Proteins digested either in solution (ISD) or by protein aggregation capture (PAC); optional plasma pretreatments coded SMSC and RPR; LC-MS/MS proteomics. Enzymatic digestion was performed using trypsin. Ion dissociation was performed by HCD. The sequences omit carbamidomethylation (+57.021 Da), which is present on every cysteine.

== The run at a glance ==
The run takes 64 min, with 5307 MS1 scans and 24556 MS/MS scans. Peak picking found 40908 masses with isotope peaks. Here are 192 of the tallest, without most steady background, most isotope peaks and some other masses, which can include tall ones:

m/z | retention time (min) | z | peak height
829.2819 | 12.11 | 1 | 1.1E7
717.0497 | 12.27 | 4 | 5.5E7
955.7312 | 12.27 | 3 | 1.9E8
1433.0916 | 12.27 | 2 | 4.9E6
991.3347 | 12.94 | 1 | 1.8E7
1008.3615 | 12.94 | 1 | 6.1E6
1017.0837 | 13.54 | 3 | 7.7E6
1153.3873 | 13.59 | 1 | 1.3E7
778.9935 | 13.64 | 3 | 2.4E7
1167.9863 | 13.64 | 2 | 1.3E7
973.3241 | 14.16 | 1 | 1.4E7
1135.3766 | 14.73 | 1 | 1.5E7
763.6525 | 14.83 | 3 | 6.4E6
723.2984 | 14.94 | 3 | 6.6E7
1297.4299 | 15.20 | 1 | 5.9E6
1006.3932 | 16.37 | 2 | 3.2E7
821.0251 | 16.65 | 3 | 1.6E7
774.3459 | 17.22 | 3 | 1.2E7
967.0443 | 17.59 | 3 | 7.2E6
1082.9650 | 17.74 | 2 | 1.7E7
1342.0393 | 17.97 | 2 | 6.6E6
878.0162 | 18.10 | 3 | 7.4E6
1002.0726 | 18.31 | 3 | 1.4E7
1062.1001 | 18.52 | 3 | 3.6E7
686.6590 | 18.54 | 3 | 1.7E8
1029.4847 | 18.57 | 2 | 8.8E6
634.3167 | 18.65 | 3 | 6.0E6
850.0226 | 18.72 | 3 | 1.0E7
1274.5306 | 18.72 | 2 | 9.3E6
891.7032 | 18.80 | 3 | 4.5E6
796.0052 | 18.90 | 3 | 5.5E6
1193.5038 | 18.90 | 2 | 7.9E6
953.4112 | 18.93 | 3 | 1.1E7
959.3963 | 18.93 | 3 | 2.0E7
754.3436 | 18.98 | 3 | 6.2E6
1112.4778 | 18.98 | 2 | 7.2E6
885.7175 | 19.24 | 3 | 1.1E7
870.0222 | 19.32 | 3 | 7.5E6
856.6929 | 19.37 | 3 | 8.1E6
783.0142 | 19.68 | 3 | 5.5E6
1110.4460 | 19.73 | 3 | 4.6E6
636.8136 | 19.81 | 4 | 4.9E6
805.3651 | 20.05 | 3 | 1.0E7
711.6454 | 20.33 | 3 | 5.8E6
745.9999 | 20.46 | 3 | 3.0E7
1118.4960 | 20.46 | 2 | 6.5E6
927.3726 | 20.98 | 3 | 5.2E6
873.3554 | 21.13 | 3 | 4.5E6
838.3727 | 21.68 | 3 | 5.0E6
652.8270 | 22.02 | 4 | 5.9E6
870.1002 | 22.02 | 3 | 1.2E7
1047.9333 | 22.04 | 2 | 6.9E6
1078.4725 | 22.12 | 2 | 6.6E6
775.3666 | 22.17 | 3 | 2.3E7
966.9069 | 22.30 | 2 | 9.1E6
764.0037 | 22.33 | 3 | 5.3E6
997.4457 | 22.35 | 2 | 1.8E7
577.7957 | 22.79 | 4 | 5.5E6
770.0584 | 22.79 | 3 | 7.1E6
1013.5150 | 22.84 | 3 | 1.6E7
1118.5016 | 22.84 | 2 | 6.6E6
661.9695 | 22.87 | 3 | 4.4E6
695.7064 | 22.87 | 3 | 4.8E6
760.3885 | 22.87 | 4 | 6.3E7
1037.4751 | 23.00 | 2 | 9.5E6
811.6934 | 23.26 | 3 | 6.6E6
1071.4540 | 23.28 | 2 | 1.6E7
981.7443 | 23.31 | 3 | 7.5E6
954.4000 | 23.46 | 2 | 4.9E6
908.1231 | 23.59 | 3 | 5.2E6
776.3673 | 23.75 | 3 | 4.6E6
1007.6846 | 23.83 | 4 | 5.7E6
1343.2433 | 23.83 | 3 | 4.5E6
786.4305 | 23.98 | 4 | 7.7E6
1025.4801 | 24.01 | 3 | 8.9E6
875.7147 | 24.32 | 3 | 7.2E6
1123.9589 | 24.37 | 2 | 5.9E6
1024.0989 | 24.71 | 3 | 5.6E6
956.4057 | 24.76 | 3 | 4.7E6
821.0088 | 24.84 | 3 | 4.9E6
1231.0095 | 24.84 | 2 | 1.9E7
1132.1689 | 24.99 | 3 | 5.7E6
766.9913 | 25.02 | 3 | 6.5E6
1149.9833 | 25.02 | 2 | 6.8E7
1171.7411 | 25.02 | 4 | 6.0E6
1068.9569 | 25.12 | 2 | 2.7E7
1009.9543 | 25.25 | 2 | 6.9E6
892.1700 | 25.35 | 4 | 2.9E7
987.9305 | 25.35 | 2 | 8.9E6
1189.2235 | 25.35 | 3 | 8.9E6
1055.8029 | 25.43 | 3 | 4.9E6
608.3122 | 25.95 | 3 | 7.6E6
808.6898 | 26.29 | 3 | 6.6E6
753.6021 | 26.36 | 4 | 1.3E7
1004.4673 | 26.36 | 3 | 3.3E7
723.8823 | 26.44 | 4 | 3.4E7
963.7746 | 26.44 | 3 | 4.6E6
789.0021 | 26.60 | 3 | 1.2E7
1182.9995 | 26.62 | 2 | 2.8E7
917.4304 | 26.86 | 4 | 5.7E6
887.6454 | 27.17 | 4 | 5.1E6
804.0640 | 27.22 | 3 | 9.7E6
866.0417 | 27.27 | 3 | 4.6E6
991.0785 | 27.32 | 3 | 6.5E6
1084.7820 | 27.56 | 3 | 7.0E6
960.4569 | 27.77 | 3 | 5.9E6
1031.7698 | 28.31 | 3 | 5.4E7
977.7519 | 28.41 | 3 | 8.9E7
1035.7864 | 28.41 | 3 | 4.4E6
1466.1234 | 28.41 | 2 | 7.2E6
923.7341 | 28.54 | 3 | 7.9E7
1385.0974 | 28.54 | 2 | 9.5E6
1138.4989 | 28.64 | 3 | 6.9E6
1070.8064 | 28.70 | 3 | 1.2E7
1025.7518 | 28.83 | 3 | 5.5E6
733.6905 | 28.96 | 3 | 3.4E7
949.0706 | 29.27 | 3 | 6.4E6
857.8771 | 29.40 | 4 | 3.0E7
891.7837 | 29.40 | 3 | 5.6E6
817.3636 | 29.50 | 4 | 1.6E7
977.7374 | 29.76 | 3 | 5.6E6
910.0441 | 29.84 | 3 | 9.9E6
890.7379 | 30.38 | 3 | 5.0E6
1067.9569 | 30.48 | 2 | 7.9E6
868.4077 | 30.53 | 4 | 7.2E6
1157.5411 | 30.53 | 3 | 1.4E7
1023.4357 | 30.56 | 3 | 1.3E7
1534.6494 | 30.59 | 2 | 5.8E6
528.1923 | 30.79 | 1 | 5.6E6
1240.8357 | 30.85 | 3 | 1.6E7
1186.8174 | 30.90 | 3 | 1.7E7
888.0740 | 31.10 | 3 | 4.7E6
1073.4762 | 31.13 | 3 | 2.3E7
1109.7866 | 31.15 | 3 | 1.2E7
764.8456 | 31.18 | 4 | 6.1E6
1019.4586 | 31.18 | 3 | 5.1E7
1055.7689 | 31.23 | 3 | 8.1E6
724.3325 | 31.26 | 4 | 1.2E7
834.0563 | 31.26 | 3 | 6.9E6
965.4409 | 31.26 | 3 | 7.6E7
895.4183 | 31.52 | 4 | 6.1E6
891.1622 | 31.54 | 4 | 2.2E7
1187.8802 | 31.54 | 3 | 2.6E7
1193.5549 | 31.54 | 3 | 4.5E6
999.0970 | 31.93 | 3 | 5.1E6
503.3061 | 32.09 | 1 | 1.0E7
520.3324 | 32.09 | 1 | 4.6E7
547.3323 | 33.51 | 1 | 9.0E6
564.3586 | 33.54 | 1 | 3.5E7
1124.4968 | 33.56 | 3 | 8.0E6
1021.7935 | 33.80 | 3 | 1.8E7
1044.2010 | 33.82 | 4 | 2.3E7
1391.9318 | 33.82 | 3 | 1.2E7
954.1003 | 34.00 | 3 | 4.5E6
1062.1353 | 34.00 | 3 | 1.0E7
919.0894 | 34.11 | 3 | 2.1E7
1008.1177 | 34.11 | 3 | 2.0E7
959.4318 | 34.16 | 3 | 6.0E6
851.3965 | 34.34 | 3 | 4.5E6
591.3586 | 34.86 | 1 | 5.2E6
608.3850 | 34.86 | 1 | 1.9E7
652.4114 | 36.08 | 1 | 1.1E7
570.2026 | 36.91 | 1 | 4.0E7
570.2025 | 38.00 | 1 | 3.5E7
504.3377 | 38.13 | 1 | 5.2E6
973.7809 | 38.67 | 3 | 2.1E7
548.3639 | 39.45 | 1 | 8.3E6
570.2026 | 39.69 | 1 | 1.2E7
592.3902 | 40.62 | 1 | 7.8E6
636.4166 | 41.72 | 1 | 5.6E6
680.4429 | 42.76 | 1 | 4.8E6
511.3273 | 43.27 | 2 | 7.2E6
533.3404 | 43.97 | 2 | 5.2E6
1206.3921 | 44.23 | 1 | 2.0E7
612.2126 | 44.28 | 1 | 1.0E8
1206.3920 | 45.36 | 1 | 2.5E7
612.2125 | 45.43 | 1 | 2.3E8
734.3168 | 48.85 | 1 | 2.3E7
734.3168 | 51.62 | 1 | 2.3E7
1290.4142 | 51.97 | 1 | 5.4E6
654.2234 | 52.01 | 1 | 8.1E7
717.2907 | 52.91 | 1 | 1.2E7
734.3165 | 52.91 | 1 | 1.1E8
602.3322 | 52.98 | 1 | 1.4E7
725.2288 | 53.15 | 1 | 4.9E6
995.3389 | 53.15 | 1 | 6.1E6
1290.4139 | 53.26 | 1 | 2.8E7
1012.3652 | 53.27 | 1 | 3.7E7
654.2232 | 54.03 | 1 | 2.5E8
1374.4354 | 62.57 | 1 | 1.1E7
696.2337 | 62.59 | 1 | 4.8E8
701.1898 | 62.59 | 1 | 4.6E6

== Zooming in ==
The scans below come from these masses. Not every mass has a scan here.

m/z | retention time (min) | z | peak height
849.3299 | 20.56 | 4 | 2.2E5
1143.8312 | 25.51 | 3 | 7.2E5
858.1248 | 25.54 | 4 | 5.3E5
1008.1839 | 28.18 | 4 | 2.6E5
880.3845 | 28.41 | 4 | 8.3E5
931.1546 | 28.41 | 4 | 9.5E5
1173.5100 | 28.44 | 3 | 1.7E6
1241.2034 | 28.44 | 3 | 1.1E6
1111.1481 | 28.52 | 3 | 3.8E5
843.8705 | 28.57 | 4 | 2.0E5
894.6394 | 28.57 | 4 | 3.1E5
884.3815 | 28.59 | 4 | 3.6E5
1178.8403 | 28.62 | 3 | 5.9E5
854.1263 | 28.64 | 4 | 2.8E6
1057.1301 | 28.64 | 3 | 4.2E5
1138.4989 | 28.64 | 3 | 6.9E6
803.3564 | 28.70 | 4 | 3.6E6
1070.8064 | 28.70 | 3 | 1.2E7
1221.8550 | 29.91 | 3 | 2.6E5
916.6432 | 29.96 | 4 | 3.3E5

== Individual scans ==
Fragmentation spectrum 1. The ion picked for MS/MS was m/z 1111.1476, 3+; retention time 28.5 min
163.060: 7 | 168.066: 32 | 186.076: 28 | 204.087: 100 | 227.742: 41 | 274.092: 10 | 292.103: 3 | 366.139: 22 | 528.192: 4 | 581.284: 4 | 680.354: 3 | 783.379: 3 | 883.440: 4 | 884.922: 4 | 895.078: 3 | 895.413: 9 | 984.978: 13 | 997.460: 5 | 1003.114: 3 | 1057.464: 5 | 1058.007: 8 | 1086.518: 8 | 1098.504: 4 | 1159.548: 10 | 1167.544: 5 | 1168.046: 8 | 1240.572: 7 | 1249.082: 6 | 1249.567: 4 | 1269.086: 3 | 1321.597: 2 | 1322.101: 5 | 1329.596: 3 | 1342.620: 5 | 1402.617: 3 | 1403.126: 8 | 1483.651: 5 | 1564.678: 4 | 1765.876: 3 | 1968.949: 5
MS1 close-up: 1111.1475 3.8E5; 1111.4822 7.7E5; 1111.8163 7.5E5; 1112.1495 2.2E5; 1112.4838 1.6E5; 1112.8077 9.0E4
What each peak is:
ion	m/z
HexNAc-2H2O	168.066
HexNAc-H2O	186.076
HexNAc	204.087
HexHexNAc	366.139
Hex2HexNAc	528.192
y4	581.284
y5	680.354
y14++	783.379
Y0++	883.440
Y1++	984.978
y8	997.460
Y1+Fuc++	1058.007
b11	1086.518
y9	1098.504
Y2+Fuc++	1159.548
Y3++	1167.544
Y3++ isotope	1168.046
Y5++	1329.596
Y0	1765.876
Y1	1968.949
Hits:
1. ISPGKNATGMEVGWYR plus an N-glycan near 1566 Da; its composition is open [good, 90%]

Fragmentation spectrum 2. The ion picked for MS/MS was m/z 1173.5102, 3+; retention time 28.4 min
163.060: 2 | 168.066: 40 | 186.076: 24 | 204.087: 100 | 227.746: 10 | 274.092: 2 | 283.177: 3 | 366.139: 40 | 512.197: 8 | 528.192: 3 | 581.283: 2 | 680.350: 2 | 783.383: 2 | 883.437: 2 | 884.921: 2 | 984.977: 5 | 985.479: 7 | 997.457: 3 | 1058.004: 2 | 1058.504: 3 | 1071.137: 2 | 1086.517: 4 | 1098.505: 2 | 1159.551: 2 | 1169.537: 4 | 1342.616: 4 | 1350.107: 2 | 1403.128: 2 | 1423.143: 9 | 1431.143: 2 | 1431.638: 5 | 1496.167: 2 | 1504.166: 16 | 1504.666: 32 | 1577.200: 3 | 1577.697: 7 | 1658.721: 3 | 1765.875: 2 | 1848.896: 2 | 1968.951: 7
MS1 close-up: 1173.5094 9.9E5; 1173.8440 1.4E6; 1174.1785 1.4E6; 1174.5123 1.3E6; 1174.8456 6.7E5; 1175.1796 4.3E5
What each peak is:
ion	m/z
HexNAc-2H2O	168.066
HexNAc-H2O	186.076
HexNAc	204.087
int. PGK	283.177
HexHexNAc	366.139
HexHexNAcFuc	512.197
Hex2HexNAc	528.192
y4	581.283
y5	680.350
y14++	783.383
Y0++	883.437
Y1++	984.977
Y1++ isotope	985.479
y8	997.457
Y1+Fuc++	1058.004
Y1+Fuc++ isotope	1058.504
b11	1086.517
y9	1098.505
Y2+Fuc++	1159.551
y10	1169.537
Y0	1765.875
Y1	1968.951
Hits:
1. ISPGKNATGMEVGWYR with an N-glycan of about 1753 Da, composition not settled [good, 90%]

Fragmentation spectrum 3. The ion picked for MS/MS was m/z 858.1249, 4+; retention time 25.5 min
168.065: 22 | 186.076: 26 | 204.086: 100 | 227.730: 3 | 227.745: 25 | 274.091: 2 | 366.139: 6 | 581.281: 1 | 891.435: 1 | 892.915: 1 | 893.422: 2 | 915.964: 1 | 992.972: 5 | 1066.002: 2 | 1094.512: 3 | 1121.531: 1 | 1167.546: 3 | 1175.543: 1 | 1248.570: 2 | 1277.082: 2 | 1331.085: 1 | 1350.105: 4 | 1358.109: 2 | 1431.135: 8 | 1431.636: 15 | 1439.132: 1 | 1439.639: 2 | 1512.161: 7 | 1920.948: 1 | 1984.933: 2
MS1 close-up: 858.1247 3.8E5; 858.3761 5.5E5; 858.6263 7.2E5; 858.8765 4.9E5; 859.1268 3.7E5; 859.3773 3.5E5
What each peak is: none made
Hits: unassigned

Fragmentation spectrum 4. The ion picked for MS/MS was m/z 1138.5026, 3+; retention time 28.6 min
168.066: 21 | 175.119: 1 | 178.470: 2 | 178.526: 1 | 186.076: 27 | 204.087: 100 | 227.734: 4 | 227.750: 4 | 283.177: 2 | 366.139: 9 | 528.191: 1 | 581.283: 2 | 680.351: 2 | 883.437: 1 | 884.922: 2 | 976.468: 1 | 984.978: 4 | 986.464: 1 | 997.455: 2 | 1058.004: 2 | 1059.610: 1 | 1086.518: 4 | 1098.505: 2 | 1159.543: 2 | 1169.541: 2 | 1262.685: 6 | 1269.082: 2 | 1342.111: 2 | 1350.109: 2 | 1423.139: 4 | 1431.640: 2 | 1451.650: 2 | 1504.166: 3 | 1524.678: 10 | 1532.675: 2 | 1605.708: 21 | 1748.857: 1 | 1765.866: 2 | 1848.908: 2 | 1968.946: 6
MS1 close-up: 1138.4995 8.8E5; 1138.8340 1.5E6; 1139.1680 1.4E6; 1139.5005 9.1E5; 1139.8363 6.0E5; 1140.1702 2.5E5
What each peak is:
ion	m/z
HexNAc-2H2O	168.066
y1	175.119
HexNAc-H2O	186.076
HexNAc	204.087
int. PGK	283.177
HexHexNAc	366.139
Hex2HexNAc	528.191
y4	581.283
y5	680.351
Y0++	883.437
Y1++	984.978
y8	997.455
Y1+Fuc++	1058.004
b11	1086.518
y9	1098.505
Y2+Fuc++	1159.543
y10	1169.541
Y0	1765.866
Y1	1968.946
Hits:
1. ISPGKN(+1647.61)ATGMEVGWYR [good, 90%]

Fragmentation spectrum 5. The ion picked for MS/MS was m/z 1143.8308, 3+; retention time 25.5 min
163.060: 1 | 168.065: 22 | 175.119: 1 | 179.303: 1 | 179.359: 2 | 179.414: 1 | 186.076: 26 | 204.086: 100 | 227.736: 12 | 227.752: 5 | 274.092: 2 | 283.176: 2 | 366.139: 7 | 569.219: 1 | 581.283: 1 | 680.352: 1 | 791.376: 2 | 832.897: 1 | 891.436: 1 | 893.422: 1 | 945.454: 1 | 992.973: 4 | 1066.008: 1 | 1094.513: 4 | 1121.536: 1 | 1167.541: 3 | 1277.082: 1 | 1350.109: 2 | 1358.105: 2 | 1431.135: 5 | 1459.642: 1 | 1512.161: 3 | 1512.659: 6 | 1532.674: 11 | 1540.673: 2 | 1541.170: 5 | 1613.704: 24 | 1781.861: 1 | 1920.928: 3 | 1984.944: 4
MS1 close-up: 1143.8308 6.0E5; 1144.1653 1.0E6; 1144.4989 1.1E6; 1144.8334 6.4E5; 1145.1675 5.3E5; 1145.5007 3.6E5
What each peak is:
ion	m/z
HexNAc-2H2O	168.065
y1	175.119
HexNAc-H2O	186.076
HexNAc	204.086
int. PGK	283.176
HexHexNAc	366.139
y4	581.283
y5	680.352
y14++	791.376
Y0++	891.436
Y1++	992.973
Y1+Fuc++	1066.008
Y2++	1094.513
y10-CH4SO	1121.536
y10-H2O	1167.541
Y0	1781.861
Y1	1984.944
Hits:
1. ISPGKN(+1647.61)ATGM(+15.99)EVGWYR [good, 90%]

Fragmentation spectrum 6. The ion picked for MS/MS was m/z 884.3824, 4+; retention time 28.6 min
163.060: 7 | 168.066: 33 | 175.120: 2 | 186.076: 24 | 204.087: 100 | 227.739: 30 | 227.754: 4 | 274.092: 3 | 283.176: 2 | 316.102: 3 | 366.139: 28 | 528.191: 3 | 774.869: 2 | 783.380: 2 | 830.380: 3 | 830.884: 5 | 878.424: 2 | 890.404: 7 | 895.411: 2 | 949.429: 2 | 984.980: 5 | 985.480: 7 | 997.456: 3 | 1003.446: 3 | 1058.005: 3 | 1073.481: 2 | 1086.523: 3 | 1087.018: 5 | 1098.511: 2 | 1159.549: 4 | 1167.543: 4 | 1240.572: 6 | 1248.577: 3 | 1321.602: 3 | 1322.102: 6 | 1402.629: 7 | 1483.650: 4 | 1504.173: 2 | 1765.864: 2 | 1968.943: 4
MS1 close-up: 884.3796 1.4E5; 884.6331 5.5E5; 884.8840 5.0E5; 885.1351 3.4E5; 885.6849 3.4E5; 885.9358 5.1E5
What each peak is:
ion	m/z
HexNAc-2H2O	168.066
y1	175.120
HexNAc-H2O	186.076
HexNAc	204.087
int. PGK	283.176
HexHexNAc	366.139
Hex2HexNAc	528.191
y14-NH3++	774.869
y14++	783.380
Y1++	984.980
Y1++ isotope	985.480
y8	997.456
Y1+Fuc++	1058.005
b11	1086.523
y9	1098.511
Y2+Fuc++	1159.549
Y3++	1167.543
Y4++	1248.577
Y0	1765.864
Y1	1968.943
Hits:
1. ISPGKN(+1768.64)ATGMEVGWYR [good, 90%]

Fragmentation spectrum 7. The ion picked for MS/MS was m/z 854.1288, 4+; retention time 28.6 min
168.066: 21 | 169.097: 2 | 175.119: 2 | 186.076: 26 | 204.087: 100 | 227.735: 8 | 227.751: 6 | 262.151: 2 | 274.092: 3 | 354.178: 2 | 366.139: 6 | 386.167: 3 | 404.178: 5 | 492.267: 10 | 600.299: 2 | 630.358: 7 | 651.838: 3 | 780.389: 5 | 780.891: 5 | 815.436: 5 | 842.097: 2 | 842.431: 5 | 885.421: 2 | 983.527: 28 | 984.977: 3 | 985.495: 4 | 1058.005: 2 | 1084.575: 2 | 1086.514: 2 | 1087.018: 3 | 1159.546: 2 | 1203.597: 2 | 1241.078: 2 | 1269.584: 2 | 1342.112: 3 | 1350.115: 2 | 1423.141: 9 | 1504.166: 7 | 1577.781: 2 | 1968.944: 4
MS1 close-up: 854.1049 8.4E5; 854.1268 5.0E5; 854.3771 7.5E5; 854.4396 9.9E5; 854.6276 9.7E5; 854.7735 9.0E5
What each peak is: none made
Hits: no confident match

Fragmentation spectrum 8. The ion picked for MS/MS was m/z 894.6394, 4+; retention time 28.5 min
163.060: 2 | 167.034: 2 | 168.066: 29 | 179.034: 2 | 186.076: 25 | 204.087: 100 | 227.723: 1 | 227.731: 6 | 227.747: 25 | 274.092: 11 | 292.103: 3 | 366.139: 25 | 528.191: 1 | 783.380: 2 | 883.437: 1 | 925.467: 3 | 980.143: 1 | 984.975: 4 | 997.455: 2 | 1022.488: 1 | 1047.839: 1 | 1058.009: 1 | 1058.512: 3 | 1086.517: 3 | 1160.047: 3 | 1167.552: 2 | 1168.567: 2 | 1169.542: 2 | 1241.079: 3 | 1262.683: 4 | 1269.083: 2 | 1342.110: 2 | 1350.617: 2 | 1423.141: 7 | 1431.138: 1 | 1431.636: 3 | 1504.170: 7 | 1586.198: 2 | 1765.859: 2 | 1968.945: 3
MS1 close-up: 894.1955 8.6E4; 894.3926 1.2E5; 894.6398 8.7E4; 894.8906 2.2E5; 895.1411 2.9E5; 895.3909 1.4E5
What each peak is:
ion	m/z
HexNAc-2H2O	168.066
HexNAc-H2O	186.076
HexNAc	204.087
HexHexNAc	366.139
Hex2HexNAc	528.191
y14++	783.380
Y0++	883.437
Y1++	984.975
y8	997.455
Y1+Fuc++	1058.009
Y1+Fuc++ isotope	1058.512
b11	1086.517
Y3++	1167.552
b12-NH3	1168.567
y10	1169.542
Y0	1765.859
Y1	1968.945
Hits:
1. ISPGKNATGMEVGWYR, glycosylated (about 1810 Da of glycan, composition uncertain) [good, 90%]

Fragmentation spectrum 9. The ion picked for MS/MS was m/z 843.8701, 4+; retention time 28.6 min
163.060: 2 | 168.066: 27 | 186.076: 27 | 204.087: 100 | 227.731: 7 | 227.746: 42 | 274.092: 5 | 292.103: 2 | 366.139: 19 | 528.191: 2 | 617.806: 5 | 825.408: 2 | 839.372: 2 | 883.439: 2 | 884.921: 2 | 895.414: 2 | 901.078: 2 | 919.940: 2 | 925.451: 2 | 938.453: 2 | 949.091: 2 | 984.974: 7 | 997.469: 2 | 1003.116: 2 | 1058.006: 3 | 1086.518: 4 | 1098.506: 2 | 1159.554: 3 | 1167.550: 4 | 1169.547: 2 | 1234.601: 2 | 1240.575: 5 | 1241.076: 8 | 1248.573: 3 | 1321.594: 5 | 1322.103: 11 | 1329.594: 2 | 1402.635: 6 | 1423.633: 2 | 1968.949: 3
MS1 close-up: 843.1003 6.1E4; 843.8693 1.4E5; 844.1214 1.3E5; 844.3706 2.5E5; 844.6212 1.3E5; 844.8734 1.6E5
What each peak is:
ion	m/z
HexNAc-2H2O	168.066
HexNAc-H2O	186.076
HexNAc	204.087
HexHexNAc	366.139
Hex2HexNAc	528.191
Y0++	883.439
Y1++	984.974
y8	997.469
Y1+Fuc++	1058.006
b11	1086.518
y9	1098.506
Y2+Fuc++	1159.554
Y3++	1167.550
y10	1169.547
Y4++	1248.573
Y5++	1329.594
Y1	1968.949
Hits:
1. ISPGKNATGMEVGWYR plus an N-glycan near 1607 Da; its composition is open [good, 90%]

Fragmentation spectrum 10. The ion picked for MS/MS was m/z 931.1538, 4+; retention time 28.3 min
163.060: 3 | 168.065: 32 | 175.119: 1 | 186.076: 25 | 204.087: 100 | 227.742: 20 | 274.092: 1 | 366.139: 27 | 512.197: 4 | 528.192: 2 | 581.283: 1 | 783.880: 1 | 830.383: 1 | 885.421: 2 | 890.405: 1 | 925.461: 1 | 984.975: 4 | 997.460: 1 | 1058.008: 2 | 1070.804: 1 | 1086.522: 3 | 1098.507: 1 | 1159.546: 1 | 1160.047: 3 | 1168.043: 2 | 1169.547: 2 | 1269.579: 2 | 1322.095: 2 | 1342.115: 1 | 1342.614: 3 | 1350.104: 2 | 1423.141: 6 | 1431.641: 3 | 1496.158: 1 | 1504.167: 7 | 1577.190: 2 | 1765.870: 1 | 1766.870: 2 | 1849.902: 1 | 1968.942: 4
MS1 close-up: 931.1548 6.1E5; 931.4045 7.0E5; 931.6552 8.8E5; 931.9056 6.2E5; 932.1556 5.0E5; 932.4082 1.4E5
What each peak is:
ion	m/z
HexNAc-2H2O	168.065
y1	175.119
HexNAc-H2O	186.076
HexNAc	204.087
HexHexNAc	366.139
HexHexNAcFuc	512.197
Hex2HexNAc	528.192
y4	581.283
Y1++	984.975
y8	997.460
Y1+Fuc++	1058.008
b11	1086.522
y9	1098.507
Y2+Fuc++	1159.546
Y2+Fuc++ isotope	1160.047
y10	1169.547
Y0	1765.870
Y0 isotope	1766.870
Y1	1968.942
Hits:
1. ISPGKNATGMEVGWYR with an N-glycan of about 1956 Da, composition not settled [good, 90%]

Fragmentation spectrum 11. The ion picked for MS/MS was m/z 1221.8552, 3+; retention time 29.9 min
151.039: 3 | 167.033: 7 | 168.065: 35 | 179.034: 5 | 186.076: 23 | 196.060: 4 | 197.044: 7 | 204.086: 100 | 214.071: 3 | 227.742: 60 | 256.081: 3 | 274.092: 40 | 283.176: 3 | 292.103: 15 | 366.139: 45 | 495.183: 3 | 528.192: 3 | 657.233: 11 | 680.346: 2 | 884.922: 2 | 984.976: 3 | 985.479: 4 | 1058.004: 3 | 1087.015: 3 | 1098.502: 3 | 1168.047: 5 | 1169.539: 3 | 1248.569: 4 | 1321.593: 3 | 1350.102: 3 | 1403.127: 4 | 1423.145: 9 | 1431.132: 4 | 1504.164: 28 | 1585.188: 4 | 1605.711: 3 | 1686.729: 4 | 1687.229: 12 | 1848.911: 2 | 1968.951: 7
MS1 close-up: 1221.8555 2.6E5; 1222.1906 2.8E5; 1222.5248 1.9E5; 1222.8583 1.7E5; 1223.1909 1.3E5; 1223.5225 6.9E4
What each peak is:
ion	m/z
HexNAc-2H2O	168.065
HexNAc-H2O	186.076
HexNAc	204.086
NeuAc-H2O	274.092
int. PGK	283.176
NeuAc	292.103
HexHexNAc	366.139
Hex2HexNAc	528.192
HexHexNAcNeuAc	657.233
y5	680.346
Y1++	984.976
Y1++ isotope	985.479
Y1+Fuc++	1058.004
y9	1098.502
y10	1169.539
Y4++	1248.569
Y1	1968.951
Hits:
1. ISPGKN(+1897.68)ATGMEVGWYR [good, 90%]

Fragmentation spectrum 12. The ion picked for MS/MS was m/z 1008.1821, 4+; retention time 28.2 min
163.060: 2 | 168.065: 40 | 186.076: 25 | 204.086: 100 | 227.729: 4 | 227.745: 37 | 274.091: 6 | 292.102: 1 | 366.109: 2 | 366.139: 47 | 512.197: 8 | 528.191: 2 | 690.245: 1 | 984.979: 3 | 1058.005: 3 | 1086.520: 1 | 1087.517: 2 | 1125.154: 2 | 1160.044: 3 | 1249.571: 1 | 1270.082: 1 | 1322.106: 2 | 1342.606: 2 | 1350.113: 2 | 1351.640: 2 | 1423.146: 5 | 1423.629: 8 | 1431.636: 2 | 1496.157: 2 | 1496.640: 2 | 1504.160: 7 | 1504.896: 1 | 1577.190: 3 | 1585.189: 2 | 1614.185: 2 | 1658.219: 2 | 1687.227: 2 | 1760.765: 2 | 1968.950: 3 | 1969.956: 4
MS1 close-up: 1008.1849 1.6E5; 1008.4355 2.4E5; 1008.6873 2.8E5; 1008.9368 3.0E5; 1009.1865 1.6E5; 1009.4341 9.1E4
What each peak is: none made
Hits: unknown

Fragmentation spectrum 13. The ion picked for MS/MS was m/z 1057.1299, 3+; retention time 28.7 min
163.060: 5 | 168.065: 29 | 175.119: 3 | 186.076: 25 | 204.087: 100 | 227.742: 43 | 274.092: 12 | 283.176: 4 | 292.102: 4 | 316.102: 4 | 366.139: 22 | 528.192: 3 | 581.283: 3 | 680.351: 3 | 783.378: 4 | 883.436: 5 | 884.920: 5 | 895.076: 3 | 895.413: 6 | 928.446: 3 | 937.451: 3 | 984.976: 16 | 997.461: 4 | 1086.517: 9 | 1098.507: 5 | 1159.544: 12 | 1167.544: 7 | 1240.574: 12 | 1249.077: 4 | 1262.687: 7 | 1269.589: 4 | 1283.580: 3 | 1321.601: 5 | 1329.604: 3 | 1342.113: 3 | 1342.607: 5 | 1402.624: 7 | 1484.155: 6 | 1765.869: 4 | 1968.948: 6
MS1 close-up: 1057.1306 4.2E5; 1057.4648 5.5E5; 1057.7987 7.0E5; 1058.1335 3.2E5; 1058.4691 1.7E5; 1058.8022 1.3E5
What each peak is:
ion	m/z
HexNAc-2H2O	168.065
y1	175.119
HexNAc-H2O	186.076
HexNAc	204.087
int. PGK	283.176
HexHexNAc	366.139
Hex2HexNAc	528.192
y4	581.283
y5	680.351
y14++	783.378
Y0++	883.436
Y1++	984.976
y8	997.461
b11	1086.517
y9	1098.507
Y2+Fuc++	1159.544
Y3++	1167.544
y11	1283.580
Y5++	1329.604
Y0	1765.869
Y1	1968.948
Hits:
1. ISPGKNATGMEVGWYR, glycosylated (about 1404 Da of glycan, composition uncertain) [good, 90%]

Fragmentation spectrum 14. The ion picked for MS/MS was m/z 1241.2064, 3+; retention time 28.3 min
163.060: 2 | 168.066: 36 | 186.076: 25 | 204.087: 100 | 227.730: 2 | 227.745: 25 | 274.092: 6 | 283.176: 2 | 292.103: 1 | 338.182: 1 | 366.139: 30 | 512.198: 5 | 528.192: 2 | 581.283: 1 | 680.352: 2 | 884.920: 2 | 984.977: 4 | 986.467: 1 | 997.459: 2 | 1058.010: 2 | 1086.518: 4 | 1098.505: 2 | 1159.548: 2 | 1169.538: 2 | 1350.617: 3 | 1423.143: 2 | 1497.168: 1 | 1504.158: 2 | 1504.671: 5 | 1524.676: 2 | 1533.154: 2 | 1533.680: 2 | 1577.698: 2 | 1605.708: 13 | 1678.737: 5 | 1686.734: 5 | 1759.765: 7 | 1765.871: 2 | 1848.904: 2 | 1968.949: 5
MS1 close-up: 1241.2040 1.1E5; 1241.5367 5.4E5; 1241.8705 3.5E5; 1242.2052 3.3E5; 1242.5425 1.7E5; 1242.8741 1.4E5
What each peak is:
ion	m/z
HexNAc-2H2O	168.066
HexNAc-H2O	186.076
HexNAc	204.087
int. PGK	283.176
y2	338.182
HexHexNAc	366.139
HexHexNAcFuc	512.198
Hex2HexNAc	528.192
y4	581.283
y5	680.352
Y1++	984.977
y8	997.459
Y1+Fuc++	1058.010
b11	1086.518
y9	1098.505
Y2+Fuc++	1159.548
y10	1169.538
Y0	1765.871
Y1	1968.949
Hits:
1. ISPGKNATGMEVGWYR carrying about 1956 Da of N-glycan of unsettled composition [good, 90%]

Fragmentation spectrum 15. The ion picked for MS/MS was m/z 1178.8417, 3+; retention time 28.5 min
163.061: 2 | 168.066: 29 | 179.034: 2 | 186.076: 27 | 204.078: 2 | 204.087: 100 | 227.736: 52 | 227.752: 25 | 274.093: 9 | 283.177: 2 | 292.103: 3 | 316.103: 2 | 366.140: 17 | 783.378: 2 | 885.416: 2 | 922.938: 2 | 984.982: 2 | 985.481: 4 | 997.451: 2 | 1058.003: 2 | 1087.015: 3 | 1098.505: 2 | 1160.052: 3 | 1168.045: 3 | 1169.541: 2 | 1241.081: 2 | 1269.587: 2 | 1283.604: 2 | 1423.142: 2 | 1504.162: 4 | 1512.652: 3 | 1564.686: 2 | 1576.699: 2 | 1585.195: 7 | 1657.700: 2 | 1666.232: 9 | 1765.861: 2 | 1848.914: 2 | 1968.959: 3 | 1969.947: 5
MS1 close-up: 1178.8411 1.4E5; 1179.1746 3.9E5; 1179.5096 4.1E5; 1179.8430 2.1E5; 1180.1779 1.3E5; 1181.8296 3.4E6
What each peak is:
ion	m/z
HexNAc-2H2O	168.066
HexNAc-H2O	186.076
HexNAc	204.087
int. PGK	283.177
HexHexNAc	366.140
y14++	783.378
Y1++	984.982
Y1++ isotope	985.481
y8	997.451
Y1+Fuc++	1058.003
y9	1098.505
y10	1169.541
y11	1283.604
Y0	1765.861
Y1	1968.959
Y1 isotope	1969.947
Hits:
1. ISPGKNATGMEVGWYR, glycosylated (about 1769 Da of glycan, composition uncertain) [good, 90%]

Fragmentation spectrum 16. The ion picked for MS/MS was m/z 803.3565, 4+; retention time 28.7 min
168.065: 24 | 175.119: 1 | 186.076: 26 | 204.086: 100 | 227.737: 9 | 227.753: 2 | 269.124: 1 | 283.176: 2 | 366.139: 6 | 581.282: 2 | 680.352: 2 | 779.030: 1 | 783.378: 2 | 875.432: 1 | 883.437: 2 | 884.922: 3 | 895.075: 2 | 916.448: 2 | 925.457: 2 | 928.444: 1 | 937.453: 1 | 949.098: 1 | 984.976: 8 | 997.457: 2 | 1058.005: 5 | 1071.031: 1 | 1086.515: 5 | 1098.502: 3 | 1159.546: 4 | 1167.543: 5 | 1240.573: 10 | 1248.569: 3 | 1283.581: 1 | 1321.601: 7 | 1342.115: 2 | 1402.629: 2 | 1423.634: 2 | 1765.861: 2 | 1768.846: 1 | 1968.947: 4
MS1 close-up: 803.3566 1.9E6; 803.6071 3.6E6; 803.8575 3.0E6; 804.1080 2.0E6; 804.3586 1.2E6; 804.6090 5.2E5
What each peak is:
ion	m/z
HexNAc-2H2O	168.065
y1	175.119
HexNAc-H2O	186.076
HexNAc	204.086
int. PGK	283.176
HexHexNAc	366.139
y4	581.282
y5	680.352
y14++	783.378
Y0++	883.437
Y1++	984.976
y8	997.457
Y1+Fuc++	1058.005
b11	1086.515
y9	1098.502
Y2+Fuc++	1159.546
Y3++	1167.543
Y4++	1248.569
y11	1283.581
Y0	1765.861
Y1	1968.947
Hits:
1. ISPGKN(+1444.53)ATGMEVGWYR [good, 90%]

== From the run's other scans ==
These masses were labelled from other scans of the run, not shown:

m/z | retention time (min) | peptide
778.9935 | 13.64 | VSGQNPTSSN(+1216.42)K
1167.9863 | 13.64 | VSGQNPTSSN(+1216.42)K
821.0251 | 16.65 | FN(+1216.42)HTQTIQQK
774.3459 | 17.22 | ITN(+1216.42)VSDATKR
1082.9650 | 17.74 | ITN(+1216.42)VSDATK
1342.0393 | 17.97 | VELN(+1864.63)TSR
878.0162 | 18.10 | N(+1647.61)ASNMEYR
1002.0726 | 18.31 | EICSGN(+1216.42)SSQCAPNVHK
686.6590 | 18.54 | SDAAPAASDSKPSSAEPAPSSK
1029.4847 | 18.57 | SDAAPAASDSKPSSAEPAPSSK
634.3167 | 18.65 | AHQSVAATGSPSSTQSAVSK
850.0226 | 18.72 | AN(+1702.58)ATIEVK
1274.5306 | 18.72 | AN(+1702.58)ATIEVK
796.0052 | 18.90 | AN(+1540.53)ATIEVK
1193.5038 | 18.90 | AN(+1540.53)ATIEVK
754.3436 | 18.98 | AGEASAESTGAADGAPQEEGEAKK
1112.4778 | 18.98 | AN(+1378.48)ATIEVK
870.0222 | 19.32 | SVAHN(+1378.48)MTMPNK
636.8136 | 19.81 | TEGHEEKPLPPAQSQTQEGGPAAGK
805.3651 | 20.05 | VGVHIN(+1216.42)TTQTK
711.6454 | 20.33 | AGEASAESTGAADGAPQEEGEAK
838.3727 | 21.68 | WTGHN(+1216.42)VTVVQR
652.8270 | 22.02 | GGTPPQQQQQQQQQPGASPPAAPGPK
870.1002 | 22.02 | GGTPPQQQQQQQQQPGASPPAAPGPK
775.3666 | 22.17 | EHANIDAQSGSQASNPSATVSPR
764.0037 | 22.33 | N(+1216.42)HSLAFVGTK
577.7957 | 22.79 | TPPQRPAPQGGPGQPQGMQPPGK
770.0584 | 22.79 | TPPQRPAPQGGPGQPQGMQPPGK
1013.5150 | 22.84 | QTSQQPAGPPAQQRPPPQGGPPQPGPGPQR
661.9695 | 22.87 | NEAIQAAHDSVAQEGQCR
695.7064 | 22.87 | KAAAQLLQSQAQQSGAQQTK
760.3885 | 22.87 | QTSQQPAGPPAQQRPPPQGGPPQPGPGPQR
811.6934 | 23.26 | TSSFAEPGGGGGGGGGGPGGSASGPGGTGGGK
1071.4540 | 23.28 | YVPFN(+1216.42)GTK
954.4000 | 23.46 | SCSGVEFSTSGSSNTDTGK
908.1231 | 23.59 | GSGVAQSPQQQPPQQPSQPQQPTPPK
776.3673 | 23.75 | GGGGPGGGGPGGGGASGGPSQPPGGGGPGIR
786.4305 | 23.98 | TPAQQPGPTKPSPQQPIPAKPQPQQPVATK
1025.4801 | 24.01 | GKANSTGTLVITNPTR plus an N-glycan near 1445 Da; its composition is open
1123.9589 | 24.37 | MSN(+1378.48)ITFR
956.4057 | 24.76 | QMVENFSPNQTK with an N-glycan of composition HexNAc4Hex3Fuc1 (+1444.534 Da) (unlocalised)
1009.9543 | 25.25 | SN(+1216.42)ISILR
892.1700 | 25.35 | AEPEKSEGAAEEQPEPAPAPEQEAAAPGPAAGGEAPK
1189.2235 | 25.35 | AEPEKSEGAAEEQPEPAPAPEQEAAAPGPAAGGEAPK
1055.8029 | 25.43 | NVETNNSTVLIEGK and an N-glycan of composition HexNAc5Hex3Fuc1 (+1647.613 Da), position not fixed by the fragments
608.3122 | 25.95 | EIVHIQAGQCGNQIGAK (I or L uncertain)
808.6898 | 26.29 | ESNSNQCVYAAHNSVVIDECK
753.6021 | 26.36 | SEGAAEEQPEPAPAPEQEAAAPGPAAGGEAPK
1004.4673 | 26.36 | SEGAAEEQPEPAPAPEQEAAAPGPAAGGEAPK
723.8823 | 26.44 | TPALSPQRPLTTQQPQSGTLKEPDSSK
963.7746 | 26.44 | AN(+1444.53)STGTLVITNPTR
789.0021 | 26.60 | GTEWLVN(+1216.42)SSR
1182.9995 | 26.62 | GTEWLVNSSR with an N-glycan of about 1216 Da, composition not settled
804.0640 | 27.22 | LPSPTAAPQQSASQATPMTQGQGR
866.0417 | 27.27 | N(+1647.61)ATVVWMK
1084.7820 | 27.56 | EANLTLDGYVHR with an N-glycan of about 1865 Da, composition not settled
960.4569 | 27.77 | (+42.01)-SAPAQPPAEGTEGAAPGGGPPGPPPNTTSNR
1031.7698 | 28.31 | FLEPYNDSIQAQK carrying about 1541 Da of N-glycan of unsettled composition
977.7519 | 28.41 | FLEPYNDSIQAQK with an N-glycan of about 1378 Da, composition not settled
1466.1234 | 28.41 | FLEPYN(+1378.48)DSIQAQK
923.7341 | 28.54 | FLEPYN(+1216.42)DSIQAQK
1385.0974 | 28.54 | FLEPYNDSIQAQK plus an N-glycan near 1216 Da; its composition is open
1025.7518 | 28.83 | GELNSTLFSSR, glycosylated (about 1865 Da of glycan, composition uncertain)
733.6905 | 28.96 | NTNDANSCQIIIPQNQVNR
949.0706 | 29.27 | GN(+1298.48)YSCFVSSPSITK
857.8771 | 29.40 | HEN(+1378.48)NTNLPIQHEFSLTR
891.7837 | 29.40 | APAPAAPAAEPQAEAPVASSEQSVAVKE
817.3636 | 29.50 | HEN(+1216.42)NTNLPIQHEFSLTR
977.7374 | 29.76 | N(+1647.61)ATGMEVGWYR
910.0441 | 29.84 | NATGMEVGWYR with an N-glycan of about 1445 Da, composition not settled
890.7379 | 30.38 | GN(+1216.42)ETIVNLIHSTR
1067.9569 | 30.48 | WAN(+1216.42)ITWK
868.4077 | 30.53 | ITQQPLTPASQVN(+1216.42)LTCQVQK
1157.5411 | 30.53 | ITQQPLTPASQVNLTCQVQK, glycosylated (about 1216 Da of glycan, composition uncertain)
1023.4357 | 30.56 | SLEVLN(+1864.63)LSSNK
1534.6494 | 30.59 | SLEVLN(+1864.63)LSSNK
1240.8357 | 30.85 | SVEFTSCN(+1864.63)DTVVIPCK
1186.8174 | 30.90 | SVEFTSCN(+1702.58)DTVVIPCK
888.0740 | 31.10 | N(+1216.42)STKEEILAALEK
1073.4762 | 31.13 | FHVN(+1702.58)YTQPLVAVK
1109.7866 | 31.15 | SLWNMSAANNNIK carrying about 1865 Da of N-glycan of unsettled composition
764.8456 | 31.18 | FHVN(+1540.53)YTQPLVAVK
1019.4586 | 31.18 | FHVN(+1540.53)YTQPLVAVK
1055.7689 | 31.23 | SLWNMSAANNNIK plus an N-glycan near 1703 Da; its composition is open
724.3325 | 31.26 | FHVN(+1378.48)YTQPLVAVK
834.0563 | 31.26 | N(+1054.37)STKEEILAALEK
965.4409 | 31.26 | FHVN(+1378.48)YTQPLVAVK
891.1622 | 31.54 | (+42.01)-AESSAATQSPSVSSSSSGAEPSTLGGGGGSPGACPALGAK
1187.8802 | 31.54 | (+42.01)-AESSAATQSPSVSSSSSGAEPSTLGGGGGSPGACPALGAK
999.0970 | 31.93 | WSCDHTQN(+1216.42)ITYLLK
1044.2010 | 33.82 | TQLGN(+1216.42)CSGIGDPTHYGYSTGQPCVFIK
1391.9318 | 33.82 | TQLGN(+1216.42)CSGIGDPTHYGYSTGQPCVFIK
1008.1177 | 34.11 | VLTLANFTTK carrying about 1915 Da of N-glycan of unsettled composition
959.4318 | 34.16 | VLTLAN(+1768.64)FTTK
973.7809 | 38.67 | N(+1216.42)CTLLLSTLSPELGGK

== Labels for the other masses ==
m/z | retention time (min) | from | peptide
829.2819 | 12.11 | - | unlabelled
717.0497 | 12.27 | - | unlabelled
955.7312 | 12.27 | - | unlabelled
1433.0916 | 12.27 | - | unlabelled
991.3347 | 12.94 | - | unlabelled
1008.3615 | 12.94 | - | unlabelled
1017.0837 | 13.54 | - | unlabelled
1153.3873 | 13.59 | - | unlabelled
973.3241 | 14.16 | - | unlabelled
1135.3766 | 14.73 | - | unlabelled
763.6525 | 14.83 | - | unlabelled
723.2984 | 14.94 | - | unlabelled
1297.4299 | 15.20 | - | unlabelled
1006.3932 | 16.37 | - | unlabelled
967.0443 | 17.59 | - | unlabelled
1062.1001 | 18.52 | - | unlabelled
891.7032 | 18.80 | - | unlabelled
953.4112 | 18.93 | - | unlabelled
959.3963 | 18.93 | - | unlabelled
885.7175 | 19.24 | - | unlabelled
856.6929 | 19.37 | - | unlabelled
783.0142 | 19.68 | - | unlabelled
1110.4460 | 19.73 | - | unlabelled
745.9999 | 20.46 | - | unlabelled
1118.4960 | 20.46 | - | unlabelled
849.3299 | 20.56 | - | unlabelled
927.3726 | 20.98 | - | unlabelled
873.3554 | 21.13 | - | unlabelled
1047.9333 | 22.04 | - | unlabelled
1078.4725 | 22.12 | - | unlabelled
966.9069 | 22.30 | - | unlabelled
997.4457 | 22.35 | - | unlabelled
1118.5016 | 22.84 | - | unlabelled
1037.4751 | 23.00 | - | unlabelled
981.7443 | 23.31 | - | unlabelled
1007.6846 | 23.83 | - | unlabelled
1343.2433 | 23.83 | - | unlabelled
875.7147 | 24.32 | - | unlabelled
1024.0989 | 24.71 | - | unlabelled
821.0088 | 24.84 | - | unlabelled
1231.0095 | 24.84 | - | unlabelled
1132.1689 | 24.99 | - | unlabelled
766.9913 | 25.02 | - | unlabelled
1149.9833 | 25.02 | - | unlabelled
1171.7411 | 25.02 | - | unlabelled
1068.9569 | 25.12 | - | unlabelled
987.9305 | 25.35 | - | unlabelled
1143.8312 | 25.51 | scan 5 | ISPGKN(+1647.61)ATGM(+15.99)EVGWYR
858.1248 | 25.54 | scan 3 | unlabelled
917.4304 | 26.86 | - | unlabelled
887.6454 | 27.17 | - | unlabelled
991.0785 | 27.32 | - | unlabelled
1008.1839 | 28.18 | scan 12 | unlabelled
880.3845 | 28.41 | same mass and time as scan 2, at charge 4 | ISPGKNATGMEVGWYR, glycosylated (about 1753 Da of glycan, composition uncertain)
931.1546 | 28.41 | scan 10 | ISPGKNATGMEVGWYR carrying about 1956 Da of N-glycan of unsettled composition
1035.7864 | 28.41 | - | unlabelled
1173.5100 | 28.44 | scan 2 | ISPGKNATGMEVGWYR with an N-glycan of about 1753 Da, composition not settled
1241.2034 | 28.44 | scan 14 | ISPGKNATGMEVGWYR plus an N-glycan near 1956 Da; its composition is open
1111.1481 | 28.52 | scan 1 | ISPGKNATGMEVGWYR carrying about 1566 Da of N-glycan of unsettled composition
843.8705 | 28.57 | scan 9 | ISPGKNATGMEVGWYR carrying about 1607 Da of N-glycan of unsettled composition
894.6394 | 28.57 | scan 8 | ISPGKNATGMEVGWYR with an N-glycan of about 1810 Da, composition not settled
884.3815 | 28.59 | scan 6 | ISPGKN(+1768.64)ATGMEVGWYR
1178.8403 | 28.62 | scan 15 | ISPGKNATGMEVGWYR carrying about 1769 Da of N-glycan of unsettled composition
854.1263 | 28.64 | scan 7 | unlabelled
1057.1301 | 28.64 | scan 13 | ISPGKNATGMEVGWYR carrying about 1404 Da of N-glycan of unsettled composition
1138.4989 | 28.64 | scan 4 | ISPGKN(+1647.61)ATGMEVGWYR
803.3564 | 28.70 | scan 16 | ISPGKN(+1444.53)ATGMEVGWYR
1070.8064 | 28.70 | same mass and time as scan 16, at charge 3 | ISPGKN(+1444.53)ATGMEVGWYR
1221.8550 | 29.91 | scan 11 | ISPGKN(+1897.68)ATGMEVGWYR
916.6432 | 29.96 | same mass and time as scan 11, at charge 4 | ISPGKN(+1897.68)ATGMEVGWYR
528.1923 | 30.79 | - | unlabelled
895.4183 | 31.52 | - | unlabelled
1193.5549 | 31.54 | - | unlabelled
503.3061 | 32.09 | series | probably an ethoxylated polymer, one of a series with steps of C2H4O
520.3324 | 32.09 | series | probably an ethoxylated polymer, one of a series with steps of C2H4O
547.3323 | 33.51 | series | probably an ethoxylated polymer, one of a series with steps of C2H4O
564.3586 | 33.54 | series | probably an ethoxylated polymer, one of a series with steps of C2H4O
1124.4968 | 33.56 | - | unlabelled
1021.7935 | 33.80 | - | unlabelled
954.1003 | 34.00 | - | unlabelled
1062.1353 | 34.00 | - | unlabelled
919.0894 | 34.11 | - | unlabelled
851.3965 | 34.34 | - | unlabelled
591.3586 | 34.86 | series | probably an ethoxylated polymer, one of a series with steps of C2H4O
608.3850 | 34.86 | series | probably an ethoxylated polymer, one of a series with steps of C2H4O
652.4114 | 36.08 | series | probably an ethoxylated polymer, one of a series with steps of C2H4O
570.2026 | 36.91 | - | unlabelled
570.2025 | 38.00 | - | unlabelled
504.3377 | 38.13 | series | probably an ethoxylated polymer, one of a series with steps of C2H4O
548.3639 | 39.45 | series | probably an ethoxylated polymer, one of a series with steps of C2H4O
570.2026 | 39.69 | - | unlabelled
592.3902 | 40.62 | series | probably an ethoxylated polymer, one of a series with steps of C2H4O
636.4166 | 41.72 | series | probably an ethoxylated polymer, one of a series with steps of C2H4O
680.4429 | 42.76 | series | probably an ethoxylated polymer, one of a series with steps of C2H4O
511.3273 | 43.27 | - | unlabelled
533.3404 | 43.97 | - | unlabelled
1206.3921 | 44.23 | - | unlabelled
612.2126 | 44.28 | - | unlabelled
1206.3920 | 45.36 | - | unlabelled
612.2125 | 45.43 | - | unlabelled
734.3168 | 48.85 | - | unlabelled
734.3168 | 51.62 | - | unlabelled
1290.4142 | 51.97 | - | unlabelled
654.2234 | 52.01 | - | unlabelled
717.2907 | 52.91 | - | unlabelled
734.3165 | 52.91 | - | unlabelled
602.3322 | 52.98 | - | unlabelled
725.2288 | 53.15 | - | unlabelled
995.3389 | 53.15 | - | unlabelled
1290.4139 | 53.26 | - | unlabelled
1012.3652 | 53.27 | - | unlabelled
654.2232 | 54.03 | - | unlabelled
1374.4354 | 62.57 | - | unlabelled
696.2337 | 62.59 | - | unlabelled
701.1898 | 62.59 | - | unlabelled